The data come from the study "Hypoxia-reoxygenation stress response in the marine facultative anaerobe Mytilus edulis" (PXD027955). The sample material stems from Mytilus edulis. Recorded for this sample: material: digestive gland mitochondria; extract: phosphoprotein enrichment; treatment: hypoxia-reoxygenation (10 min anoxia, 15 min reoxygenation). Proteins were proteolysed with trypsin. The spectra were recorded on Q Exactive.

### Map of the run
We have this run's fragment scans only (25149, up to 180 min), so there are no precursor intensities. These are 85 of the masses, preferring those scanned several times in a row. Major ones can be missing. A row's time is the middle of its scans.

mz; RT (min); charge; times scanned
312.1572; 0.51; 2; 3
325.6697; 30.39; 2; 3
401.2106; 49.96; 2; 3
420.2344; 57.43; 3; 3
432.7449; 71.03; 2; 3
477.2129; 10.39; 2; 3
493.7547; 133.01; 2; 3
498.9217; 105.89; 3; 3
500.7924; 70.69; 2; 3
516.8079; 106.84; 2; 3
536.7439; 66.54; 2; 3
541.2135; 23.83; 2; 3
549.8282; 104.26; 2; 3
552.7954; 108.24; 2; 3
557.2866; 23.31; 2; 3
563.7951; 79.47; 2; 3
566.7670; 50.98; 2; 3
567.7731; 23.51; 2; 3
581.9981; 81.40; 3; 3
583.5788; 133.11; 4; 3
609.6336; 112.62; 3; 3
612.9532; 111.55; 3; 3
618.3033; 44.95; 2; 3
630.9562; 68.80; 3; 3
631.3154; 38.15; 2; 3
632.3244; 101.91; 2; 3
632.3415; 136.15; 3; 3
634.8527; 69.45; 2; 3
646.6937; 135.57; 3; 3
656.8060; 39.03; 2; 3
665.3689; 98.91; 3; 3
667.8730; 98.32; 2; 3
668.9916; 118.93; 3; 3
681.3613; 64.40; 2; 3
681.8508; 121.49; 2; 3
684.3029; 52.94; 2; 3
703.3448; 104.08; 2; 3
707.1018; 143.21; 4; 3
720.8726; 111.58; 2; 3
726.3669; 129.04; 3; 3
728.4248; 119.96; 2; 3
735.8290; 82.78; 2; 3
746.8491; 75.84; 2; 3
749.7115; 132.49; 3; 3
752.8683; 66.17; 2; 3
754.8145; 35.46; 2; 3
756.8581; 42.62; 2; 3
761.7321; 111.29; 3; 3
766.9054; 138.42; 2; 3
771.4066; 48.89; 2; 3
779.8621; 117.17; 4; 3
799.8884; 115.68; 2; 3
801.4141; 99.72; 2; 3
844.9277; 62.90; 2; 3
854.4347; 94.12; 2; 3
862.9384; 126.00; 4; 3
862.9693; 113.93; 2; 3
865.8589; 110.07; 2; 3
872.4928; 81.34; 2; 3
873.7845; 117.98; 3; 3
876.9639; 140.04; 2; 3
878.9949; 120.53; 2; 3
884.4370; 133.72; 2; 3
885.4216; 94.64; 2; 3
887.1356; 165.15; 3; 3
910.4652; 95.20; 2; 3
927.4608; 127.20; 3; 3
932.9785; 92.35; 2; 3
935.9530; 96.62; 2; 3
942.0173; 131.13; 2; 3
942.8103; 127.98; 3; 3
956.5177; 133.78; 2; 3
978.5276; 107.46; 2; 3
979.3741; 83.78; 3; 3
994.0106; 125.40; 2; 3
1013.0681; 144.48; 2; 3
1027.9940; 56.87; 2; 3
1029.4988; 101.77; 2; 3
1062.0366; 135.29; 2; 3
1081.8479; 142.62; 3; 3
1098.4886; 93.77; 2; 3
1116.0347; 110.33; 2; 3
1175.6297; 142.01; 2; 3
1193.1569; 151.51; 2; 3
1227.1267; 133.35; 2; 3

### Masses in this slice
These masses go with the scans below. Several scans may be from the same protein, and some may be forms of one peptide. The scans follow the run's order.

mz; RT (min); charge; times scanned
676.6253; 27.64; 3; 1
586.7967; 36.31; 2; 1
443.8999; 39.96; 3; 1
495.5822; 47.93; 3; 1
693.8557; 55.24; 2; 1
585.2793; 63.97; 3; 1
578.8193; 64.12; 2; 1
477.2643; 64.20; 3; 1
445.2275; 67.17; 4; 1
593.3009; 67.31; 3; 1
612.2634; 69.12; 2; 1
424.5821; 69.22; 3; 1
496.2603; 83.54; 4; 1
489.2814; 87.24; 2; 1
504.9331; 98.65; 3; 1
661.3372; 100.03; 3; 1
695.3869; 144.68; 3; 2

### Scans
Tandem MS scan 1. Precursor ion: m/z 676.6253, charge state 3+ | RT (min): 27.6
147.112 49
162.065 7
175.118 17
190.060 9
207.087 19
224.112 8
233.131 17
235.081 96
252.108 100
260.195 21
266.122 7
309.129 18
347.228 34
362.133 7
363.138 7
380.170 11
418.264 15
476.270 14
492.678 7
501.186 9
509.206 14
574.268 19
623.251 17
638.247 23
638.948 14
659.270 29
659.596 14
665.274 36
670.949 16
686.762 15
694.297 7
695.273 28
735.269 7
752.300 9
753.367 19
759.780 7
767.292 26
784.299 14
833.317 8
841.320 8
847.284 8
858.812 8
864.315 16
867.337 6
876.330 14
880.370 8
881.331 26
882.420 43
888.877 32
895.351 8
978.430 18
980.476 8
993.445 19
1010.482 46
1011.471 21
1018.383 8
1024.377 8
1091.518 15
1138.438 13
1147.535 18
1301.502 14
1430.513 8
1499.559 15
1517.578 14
Sequences that fit:
* NHGAQDEEHQENYESIK	99%
Marked peaks:
147.112: y1
224.112: a2
235.081: b2-NH3
252.108: b2
260.195: y2
266.122: internal HQ
309.129: b3
347.228: y3
363.138: b4-NH3
380.170: b4
476.270: y4
501.186: b9-NH3²⁺
509.206: internal HQEN
574.268: y9²⁺
623.251: b6
638.247: b11²⁺
670.949: prec-NH3³⁺
686.762: b12-NH3²⁺
694.297: y11-H2O²⁺
695.273: b12²⁺
735.269: b7-NH3
752.300: b7
753.367: y6
841.320: b14²⁺
864.315: b8-NH3
876.330: b15-NH3²⁺
880.370: y15-NH3²⁺
881.331: b8
882.420: y7
888.877: y15²⁺
993.445: y8-NH3
1010.482: y8
1018.383: b9
1147.535: y9

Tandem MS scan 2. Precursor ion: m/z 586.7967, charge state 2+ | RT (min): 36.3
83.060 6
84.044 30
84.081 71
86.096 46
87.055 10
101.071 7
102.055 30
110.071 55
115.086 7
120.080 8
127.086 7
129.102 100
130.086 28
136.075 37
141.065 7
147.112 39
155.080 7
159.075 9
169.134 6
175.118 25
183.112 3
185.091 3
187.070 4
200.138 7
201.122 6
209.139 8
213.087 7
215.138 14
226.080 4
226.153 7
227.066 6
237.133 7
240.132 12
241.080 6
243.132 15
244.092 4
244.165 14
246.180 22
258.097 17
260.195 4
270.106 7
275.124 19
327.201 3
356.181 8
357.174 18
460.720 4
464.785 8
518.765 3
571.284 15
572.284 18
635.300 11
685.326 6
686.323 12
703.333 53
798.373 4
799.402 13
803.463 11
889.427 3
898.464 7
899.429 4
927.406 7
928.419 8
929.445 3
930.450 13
Sequences that fit:
* HHVFNYEVK	99%
Marked peaks:
84.044: immonium E-H2O
84.081: immonium K-NH3
87.055: immonium N
102.055: immonium E
110.071: immonium H
120.080: immonium F
129.102: y1-H2O
130.086: y1-NH3
136.075: immonium Y
147.112: y1
246.180: y2
275.124: b2
356.181: b3-H2O
635.300: b5
799.402: y6
898.464: y7
927.406: b7

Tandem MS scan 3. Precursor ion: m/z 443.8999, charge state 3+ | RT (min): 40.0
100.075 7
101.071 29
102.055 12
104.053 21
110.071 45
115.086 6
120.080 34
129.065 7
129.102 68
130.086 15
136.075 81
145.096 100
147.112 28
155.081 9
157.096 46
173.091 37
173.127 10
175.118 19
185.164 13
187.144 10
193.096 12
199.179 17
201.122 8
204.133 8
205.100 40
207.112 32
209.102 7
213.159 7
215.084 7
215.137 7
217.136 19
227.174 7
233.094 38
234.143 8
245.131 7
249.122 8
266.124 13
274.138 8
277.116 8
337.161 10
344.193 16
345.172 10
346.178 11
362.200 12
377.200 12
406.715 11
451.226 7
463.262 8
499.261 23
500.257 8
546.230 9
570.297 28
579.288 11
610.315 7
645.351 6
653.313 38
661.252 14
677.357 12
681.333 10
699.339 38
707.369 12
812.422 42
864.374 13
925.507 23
Sequences that fit:
* TATMLLEAHQSK	99%
Marked peaks:
101.071: immonium Q
102.055: immonium E
104.053: immonium M
110.071: immonium H
129.102: y1-H2O
130.086: y1-NH3
145.096: a2
147.112: y1
155.081: b2-H2O
173.091: b2
234.143: y2
274.138: b3
337.161: internal AHQ
344.193: y3-H2O
345.172: y3-NH3
346.178: internal TML
362.200: y3
406.715: y7²⁺
451.226: internal LEAH
499.261: y4
570.297: y5
681.333: y6-H2O
699.339: y6
812.422: y7
925.507: y8

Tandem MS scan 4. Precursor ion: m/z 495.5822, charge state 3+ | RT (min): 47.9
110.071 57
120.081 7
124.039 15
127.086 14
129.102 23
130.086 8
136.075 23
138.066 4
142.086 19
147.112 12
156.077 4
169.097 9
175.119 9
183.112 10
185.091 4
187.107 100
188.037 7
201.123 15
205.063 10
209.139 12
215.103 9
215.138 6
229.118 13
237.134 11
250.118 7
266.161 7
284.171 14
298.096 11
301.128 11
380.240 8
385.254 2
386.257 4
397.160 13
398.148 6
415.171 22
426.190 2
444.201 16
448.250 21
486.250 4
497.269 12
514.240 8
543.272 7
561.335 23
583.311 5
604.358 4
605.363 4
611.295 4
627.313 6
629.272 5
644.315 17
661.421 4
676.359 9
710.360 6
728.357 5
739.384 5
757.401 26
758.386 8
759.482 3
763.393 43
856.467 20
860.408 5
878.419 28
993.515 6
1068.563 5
Sequences that fit:
* DVNYHVITVC[+57.0215]HK	99%
Marked peaks:
110.071: immonium H
129.102: y1-H2O
130.086: y1-NH3
136.075: immonium Y
147.112: y1
183.112: internal TV-H2O
187.107: a2
201.123: internal TV
209.139: internal HV-CO
215.103: b2
215.138: internal IT
237.134: internal HV
266.161: y2-H2O
284.171: y2
298.096: internal C[+57.0215]H
301.128: internal YH
415.171: internal NYH
426.190: y3-H2O
444.201: y3
497.269: y8²⁺
514.240: internal VNYH
543.272: y4
627.313: y10-NH3²⁺
629.272: b5
644.315: y5
676.359: y11-H2O²⁺
739.384: y6-H2O
757.401: y6
856.467: y7
993.515: y8

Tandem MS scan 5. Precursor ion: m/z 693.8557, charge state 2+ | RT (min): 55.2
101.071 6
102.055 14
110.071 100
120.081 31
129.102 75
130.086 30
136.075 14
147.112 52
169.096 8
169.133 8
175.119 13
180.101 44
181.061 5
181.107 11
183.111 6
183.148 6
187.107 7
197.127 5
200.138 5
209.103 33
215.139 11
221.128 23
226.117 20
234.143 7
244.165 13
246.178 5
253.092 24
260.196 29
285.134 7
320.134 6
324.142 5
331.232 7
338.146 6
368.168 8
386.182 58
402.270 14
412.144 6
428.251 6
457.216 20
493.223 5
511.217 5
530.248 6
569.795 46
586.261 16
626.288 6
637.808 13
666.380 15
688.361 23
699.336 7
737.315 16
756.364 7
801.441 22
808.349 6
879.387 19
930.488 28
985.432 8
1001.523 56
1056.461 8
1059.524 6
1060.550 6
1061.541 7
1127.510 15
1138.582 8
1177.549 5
Sequences that fit:
* TFHAELGNDAALK	99%
Marked peaks:
102.055: immonium E
110.071: immonium H
120.081: immonium F
129.102: y1-H2O
130.086: y1-NH3
147.112: y1
181.107: internal HA-CO
209.103: internal HA
221.128: a2
260.196: y2
285.134: internal FH
320.134: internal HAE-H2O
331.232: y3
338.146: internal HAE
368.168: b3-H2O
386.182: b3
402.270: y4
457.216: b4
493.223: b9²⁺
569.795: y11²⁺
586.261: b5
688.361: y7
756.364: b7
801.441: y8
930.488: y9
985.432: b9
1001.523: y10
1056.461: b10
1127.510: b11
1138.582: y11

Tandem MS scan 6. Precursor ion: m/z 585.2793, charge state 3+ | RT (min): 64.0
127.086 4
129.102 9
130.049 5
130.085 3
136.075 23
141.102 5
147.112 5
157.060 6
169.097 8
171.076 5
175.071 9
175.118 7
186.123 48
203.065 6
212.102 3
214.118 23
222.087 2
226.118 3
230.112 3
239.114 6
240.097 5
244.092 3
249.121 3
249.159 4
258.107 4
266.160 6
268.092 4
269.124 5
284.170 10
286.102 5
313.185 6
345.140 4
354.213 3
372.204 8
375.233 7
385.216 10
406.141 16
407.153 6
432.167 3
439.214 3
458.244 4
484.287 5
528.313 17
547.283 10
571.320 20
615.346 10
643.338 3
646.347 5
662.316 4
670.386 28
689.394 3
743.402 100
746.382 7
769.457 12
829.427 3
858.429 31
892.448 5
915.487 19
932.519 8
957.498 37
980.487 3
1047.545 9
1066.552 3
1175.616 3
Sequences that fit:
* DSTSSTQDYVVSVTHK	99%
Marked peaks:
129.102: y1-H2O
130.085: y1-NH3
136.075: immonium Y
147.112: y1
175.071: a2
203.065: b2
266.160: y2-H2O
284.170: y2
286.102: b3-H2O
345.140: internal TQD
385.216: y3
407.153: internal QDY
458.244: y8-NH3²⁺
484.287: y4
571.320: y5
670.386: y6
769.457: y7
915.487: y8-NH3
932.519: y8
1047.545: y9
1175.616: y10

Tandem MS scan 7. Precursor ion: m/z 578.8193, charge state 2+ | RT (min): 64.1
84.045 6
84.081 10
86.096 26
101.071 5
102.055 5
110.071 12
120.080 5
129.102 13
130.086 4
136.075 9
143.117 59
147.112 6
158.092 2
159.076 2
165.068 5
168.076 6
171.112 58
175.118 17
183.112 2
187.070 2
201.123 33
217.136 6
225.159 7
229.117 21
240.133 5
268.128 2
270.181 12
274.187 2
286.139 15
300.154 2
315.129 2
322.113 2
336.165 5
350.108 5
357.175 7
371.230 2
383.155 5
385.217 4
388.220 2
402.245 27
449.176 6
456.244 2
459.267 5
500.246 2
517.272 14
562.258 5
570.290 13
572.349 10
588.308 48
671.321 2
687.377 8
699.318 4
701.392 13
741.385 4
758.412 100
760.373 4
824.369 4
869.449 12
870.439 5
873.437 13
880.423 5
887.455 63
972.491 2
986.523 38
Sequences that fit:
* AVVEGIADQVR	99%
Marked peaks:
84.045: immonium E-H2O
86.096: immonium L/I
101.071: immonium Q
102.055: immonium E
143.117: a2
158.092: y1-NH3
159.076: internal EG-CO
171.112: b2
175.118: y1
187.070: internal EG
201.123: internal VE-CO
229.117: internal VE
268.128: internal VEG-H2O
270.181: b3
274.187: y2
286.139: internal VEG
300.154: internal EGI
315.129: internal ADQ
357.175: internal GIAD
385.217: y3-NH3
402.245: y3
456.244: b5
500.246: y4-NH3
517.272: y4
588.308: y5
701.392: y6
741.385: y7-NH3
758.412: y7
869.449: y8-H2O
887.455: y8
986.523: y9

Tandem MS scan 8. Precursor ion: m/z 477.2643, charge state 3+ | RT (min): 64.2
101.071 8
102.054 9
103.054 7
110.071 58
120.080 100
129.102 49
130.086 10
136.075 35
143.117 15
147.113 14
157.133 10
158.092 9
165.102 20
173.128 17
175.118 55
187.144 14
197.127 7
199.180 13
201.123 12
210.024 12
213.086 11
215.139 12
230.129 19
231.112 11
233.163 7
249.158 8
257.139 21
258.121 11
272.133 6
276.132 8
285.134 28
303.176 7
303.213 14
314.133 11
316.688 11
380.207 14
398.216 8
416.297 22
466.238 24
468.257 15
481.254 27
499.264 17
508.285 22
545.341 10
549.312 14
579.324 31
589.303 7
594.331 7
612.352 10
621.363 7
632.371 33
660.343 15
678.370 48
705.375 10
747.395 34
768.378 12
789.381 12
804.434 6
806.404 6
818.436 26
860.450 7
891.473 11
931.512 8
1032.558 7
Sequences that fit:
* HFLTLADSEIKR	99%
Marked peaks:
102.054: immonium E
110.071: immonium H
120.080: immonium F
158.092: y1-NH3
175.118: y1
187.144: internal LT-CO
197.127: internal LT-H2O
215.139: internal LT
257.139: a2
285.134: b2
303.213: y2
316.688: y5²⁺
380.207: b3-H2O
398.216: b3
416.297: y3
481.254: b4-H2O
499.264: b4
545.341: y4
594.331: b5-H2O
612.352: b5
632.371: y5
747.395: y6
818.436: y7
931.512: y8
1032.558: y9

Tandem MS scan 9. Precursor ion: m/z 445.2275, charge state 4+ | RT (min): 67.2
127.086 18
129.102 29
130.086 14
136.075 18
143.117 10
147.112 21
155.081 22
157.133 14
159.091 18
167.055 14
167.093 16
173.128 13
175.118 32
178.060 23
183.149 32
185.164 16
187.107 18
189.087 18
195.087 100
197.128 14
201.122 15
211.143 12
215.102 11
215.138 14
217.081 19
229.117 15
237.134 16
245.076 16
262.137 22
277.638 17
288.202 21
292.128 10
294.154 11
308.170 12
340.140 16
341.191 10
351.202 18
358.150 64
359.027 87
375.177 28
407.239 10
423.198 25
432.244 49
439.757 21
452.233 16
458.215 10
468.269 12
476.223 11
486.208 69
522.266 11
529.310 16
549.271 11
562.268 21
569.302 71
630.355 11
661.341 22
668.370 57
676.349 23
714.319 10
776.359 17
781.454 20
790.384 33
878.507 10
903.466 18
Sequences that fit:
* GHYQIDEGPIVHGLDK	99%
Marked peaks:
127.086: internal GP-CO
129.102: y1-H2O
130.086: y1-NH3
136.075: immonium Y
147.112: y1
155.081: internal GP
167.093: a2
183.149: internal PI-CO
195.087: b2
201.122: internal ID-CO
211.143: internal PI
217.081: internal DE-CO
229.117: internal ID
237.134: internal VH
245.076: internal DE
262.137: y2
292.128: internal YQ
294.154: internal VHG
308.170: internal HGL
340.140: b3-H2O
358.150: b3
407.239: internal IVHG
423.198: internal HGLD
432.244: y4
439.757: y8²⁺
458.215: a4
468.269: y9²⁺
486.208: b4
569.302: y5
668.370: y6
714.319: b6
781.454: y7
878.507: y8

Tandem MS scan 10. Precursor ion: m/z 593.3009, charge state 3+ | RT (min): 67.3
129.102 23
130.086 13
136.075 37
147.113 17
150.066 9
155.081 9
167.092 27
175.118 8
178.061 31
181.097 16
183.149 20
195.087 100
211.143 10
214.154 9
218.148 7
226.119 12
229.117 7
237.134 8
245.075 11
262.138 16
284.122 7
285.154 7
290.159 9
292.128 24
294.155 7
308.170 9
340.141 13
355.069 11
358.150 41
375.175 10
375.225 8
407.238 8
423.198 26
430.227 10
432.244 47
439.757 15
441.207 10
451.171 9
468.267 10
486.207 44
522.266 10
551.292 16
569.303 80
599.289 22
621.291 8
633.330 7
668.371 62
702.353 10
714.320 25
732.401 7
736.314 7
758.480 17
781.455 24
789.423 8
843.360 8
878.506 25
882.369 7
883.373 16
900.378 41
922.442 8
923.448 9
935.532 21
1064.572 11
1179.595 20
Same neutral mass as scan 9, at another charge and at about the same time. Shared peaks include scan 9's y2, y4, y5, y6, y7, y8, y8²⁺ and y9²⁺.
Sequences that fit:
* GHYQIDEGPIVHGLDK	99%
Marked peaks:
129.102: y1-H2O
130.086: y1-NH3
136.075: immonium Y
147.113: y1
155.081: internal GP
167.092: a2
183.149: internal PI-CO
195.087: b2
211.143: internal PI
229.117: internal ID
237.134: internal VH
245.075: internal DE
262.138: y2
284.122: internal EGP
285.154: y5²⁺
292.128: internal YQ
294.155: internal VHG
308.170: internal HGL
340.141: b3-H2O
358.150: b3
375.225: y3
407.238: internal IVHG
423.198: internal HGLD
432.244: y4
439.757: y8²⁺
468.267: y9²⁺
486.207: b4
551.292: y5-H2O
569.303: y5
599.289: b5
668.371: y6
702.353: y13-NH3²⁺
714.320: b6
781.455: y7
843.360: b7
878.506: y8
882.369: b8-H2O
900.378: b8
935.532: y9
1064.572: y10
1179.595: y11

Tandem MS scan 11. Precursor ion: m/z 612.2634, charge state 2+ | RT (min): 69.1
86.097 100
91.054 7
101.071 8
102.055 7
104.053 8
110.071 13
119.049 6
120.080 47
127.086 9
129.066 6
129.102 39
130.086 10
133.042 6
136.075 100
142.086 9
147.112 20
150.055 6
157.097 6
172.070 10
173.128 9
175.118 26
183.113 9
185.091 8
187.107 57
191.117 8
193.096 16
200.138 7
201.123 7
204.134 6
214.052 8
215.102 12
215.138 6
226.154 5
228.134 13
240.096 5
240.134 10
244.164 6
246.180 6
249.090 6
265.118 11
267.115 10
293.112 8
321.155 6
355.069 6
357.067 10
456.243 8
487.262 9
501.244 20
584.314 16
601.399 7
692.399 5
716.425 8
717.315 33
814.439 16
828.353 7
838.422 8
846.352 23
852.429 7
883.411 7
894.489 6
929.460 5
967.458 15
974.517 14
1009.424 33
Sequences that fit:
* DVYETDYYR	99%
Marked peaks:
102.055: immonium E
136.075: immonium Y
175.118: y1
187.107: a2
215.102: b2
321.155: y2-NH3
501.244: y3
717.315: y5
828.353: y6-H2O
846.352: y6
1009.424: y7

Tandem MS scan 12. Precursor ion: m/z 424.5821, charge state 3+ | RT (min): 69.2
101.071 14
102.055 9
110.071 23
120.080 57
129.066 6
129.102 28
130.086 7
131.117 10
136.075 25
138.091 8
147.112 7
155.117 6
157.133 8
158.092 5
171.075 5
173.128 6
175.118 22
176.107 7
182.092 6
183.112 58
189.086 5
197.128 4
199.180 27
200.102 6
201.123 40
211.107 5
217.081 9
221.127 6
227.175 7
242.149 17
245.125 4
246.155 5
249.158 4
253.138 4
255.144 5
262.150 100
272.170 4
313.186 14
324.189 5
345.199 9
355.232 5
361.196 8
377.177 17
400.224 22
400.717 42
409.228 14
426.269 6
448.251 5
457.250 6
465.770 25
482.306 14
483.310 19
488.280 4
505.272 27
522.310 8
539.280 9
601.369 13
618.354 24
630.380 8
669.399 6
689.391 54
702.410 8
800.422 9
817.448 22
Sequences that fit:
* EVLLQAIKDSR	99%
Marked peaks:
101.071: immonium Q
102.055: a1
158.092: y1-NH3
175.118: y1
199.180: internal LL-CO
200.102: internal QA
201.123: a2
211.107: b2-H2O
227.175: internal LL
242.149: internal LQ
245.125: y2-NH3
253.138: y4²⁺
262.150: y2
313.186: internal LQA
324.189: b3-H2O
345.199: y6²⁺
355.232: internal LLQ
377.177: y3
400.224: y7-H2O²⁺
400.717: y7-NH3²⁺
409.228: y7²⁺
426.269: internal LLQA
465.770: y8²⁺
505.272: y4
522.310: y9²⁺
618.354: y5
689.391: y6
800.422: y7-NH3
817.448: y7

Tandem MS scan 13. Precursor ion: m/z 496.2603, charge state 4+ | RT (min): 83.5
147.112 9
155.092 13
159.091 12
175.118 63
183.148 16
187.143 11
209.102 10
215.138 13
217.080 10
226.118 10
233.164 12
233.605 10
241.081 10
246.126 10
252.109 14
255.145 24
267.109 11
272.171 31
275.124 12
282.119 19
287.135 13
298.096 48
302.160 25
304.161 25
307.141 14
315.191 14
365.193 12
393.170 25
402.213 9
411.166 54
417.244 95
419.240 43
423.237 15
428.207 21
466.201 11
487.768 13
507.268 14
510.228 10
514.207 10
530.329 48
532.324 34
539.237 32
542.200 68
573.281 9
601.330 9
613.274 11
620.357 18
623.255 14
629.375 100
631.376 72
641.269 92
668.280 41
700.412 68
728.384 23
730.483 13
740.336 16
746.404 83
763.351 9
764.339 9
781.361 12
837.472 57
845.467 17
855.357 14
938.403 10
Sequences that fit:
* HC[+57.0215]IQELLNHHAPLFPR	99%
Marked peaks:
175.118: y1
209.102: internal HA
252.109: internal NH
255.145: y2-NH3
272.171: y2
275.124: internal HH
298.096: b2
315.191: y5²⁺
365.193: internal LNH
393.170: b3-H2O
402.213: y3-NH3
419.240: y3
428.207: b10³⁺
487.768: y8²⁺
532.324: y4
539.237: b4
573.281: b9²⁺
601.330: y10²⁺
629.375: y5
668.280: b5
700.412: y6
763.351: b6-H2O
764.339: b6-NH3
781.361: b6
837.472: y7

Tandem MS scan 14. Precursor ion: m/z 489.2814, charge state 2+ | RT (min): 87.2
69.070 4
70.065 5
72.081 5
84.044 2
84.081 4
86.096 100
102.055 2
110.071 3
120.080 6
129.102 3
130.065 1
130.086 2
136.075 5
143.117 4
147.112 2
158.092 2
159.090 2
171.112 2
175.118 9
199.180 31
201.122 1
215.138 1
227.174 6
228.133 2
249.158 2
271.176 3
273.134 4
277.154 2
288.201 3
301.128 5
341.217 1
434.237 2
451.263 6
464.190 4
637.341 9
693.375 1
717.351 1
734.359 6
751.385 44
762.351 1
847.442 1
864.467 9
Sequences that fit:
* IINWYLR	99%
Marked peaks:
86.096: immonium L/I
136.075: immonium Y
158.092: y1-NH3
159.090: immonium W
175.118: y1
199.180: a2
227.174: b2
228.133: internal IN
249.158: internal YL-CO
271.176: y2-NH3
273.134: internal NW-CO
277.154: internal YL
288.201: y2
301.128: internal NW
341.217: b3
434.237: y3-NH3
451.263: y3
464.190: internal NWY
637.341: y4
734.359: y5-NH3
751.385: y5
847.442: y6-NH3
864.467: y6

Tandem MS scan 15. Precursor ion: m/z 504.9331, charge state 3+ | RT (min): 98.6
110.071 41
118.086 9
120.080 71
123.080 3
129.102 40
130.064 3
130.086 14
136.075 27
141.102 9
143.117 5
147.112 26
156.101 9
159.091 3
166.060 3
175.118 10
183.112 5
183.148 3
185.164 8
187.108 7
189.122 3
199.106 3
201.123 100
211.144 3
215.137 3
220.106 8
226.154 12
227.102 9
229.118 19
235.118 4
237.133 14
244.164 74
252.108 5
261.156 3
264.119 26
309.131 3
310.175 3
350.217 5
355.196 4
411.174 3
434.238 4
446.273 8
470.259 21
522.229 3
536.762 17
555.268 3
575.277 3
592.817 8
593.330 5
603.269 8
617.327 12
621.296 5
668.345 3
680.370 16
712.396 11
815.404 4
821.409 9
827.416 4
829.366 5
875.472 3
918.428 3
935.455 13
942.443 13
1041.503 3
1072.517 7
Sequences that fit:
* DLIVHNGFFPEPK	99%
Marked peaks:
110.071: immonium H
120.080: immonium F
129.102: y1-H2O
130.086: y1-NH3
147.112: y1
187.108: y3²⁺
199.106: internal PE-CO
201.123: a2
226.154: y2-H2O
227.102: internal PE
229.118: b2
237.133: internal VH
244.164: y2
252.108: internal HN
309.131: internal HNG
350.217: internal IVH
355.196: y3-H2O
470.259: y4
536.762: y9²⁺
617.327: y5
821.409: y7
918.428: y8-NH3
935.455: y8
1072.517: y9

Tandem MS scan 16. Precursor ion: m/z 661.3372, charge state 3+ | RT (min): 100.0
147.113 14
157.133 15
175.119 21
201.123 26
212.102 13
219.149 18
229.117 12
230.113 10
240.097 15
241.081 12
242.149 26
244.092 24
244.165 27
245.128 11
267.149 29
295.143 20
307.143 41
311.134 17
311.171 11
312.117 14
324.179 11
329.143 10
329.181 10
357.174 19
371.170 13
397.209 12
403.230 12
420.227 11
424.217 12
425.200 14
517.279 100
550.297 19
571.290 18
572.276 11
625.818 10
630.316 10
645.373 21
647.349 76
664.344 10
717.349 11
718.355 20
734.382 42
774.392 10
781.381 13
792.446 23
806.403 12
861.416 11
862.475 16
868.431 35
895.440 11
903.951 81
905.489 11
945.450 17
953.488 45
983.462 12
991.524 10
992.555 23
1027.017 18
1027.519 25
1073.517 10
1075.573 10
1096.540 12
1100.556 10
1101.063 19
Sequences that fit:
* GALQDIDQM[+15.9949]SLFKPLC[+57.0215]K via the M+2 peak	98%
Marked peaks:
147.113: y1
242.149: b3
307.143: y2
357.174: internal LQD
420.227: y3
517.279: y4
625.818: y10-NH3²⁺
645.373: y5
792.446: y6
861.416: y14-NH3²⁺
992.555: y8

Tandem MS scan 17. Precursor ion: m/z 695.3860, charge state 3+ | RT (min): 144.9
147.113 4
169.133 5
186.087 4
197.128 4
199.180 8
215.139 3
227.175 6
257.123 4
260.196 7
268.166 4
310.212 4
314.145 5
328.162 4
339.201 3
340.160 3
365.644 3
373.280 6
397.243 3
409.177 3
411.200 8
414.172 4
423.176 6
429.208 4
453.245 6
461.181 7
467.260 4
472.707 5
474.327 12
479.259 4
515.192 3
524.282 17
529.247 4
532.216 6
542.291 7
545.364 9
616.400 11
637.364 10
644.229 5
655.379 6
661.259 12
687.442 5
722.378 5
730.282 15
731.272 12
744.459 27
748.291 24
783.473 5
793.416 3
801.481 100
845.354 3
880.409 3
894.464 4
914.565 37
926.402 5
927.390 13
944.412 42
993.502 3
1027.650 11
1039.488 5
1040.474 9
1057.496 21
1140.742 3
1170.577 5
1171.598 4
Sequences that fit:
* NAQM[+15.9949]AESPVLLIGGAAATLLK	99%
Marked peaks:
147.113: y1
169.133: internal PV-CO
186.087: b2
197.128: internal PV
199.180: internal LL-CO
215.139: internal TL
227.175: internal LL
257.123: internal GGAA
260.196: y2
310.212: internal PVL
314.145: b3
373.280: y3
397.243: internal SPVL
461.181: b4
474.327: y4
515.192: b5-NH3
532.216: b5
545.364: y5
616.400: y6
644.229: b6-NH3
661.259: b6
687.442: y7
730.282: b7-H2O
731.272: b7-NH3
744.459: y8
748.291: b7
783.473: y9-H2O
801.481: y9
880.409: b9-CH4SO
914.565: y10
926.402: b9-H2O
927.390: b9-NH3
944.412: b9
993.502: b10-CH4SO
1027.650: y11
1039.488: b10-H2O
1040.474: b10-NH3
1057.496: b10
1140.742: y12
1170.577: b11

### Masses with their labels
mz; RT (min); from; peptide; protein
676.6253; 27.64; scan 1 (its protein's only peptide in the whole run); NHGAQDEEHQENYESIK; IRS-type PTB domain-containing protein (A0A8S3RFC9) (rests on one peptide)
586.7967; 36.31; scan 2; HHVFNYEVK; Tyrosine-protein kinase (A0A8S3SQZ9)
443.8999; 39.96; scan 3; TATMLLEAHQSK; Tyrosine-protein kinase (A0A8S3SQZ9)
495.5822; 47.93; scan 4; DVNYHVITVC[+57.0215]HK; Tyrosine-protein kinase (A0A8S3SQZ9)
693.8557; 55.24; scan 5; TFHAELGNDAALK; Tyrosine-protein kinase (A0A8S3SQZ9)
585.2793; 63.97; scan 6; DSTSSTQDYVVSVTHK; Tyrosine-protein kinase (A0A8S3SQZ9)
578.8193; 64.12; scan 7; AVVEGIADQVR; Tyrosine-protein kinase (A0A8S3SQZ9)
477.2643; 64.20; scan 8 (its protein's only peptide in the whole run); HFLTLADSEIKR; WFS1 (A0A8S3UPR6) (rests on one peptide)
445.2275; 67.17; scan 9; GHYQIDEGPIVHGLDK; Tyrosine-protein kinase (A0A8S3SQZ9)
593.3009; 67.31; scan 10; GHYQIDEGPIVHGLDK; Tyrosine-protein kinase (A0A8S3SQZ9)
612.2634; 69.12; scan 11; DVYETDYYR; Tyrosine-protein kinase receptor (A0A8S3TYS2)
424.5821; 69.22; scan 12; EVLLQAIKDSR; 2-hydroxyacyl-CoA lyase 2 (A0A8S3UCU0)
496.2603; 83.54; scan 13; HC[+57.0215]IQELLNHHAPLFPR; Tyrosine-protein kinase (A0A8S3SQZ9)
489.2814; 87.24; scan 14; IINWYLR; 2-hydroxyacyl-CoA lyase 2 (A0A8S3UCU0)
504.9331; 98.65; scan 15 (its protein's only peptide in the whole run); DLIVHNGFFPEPK; MLH3 (Q94618) (rests on one peptide)
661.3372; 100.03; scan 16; GALQDIDQM[+15.9949]SLFKPLC[+57.0215]K via the M+2 peak; 2-hydroxyacyl-CoA lyase 2 (A0A8S3UCU0)
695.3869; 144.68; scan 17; NAQM[+15.9949]AESPVLLIGGAAATLLK; 2-hydroxyacyl-CoA lyase 2 (A0A8S3UCU0)

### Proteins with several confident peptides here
- Scans 2, 3, 4, 5, 6, 7, 9, 10 and 13: 8 peptides of Tyrosine-protein kinase (MEDL_33997, A0A8S3SQZ9). These scans cover residues 82-97, 111-126, 167-177, 277-292, 339-350, 362-382 and 560-572 of its 809 residues.
- Scans 12, 14, 16 and 17: 4 peptides of 2-hydroxyacyl-CoA lyase 2 (MEDL_56214, A0A8S3UCU0). These scans cover residues 152-172, 175-191, 254-260 and 617-627 of its 650 residues.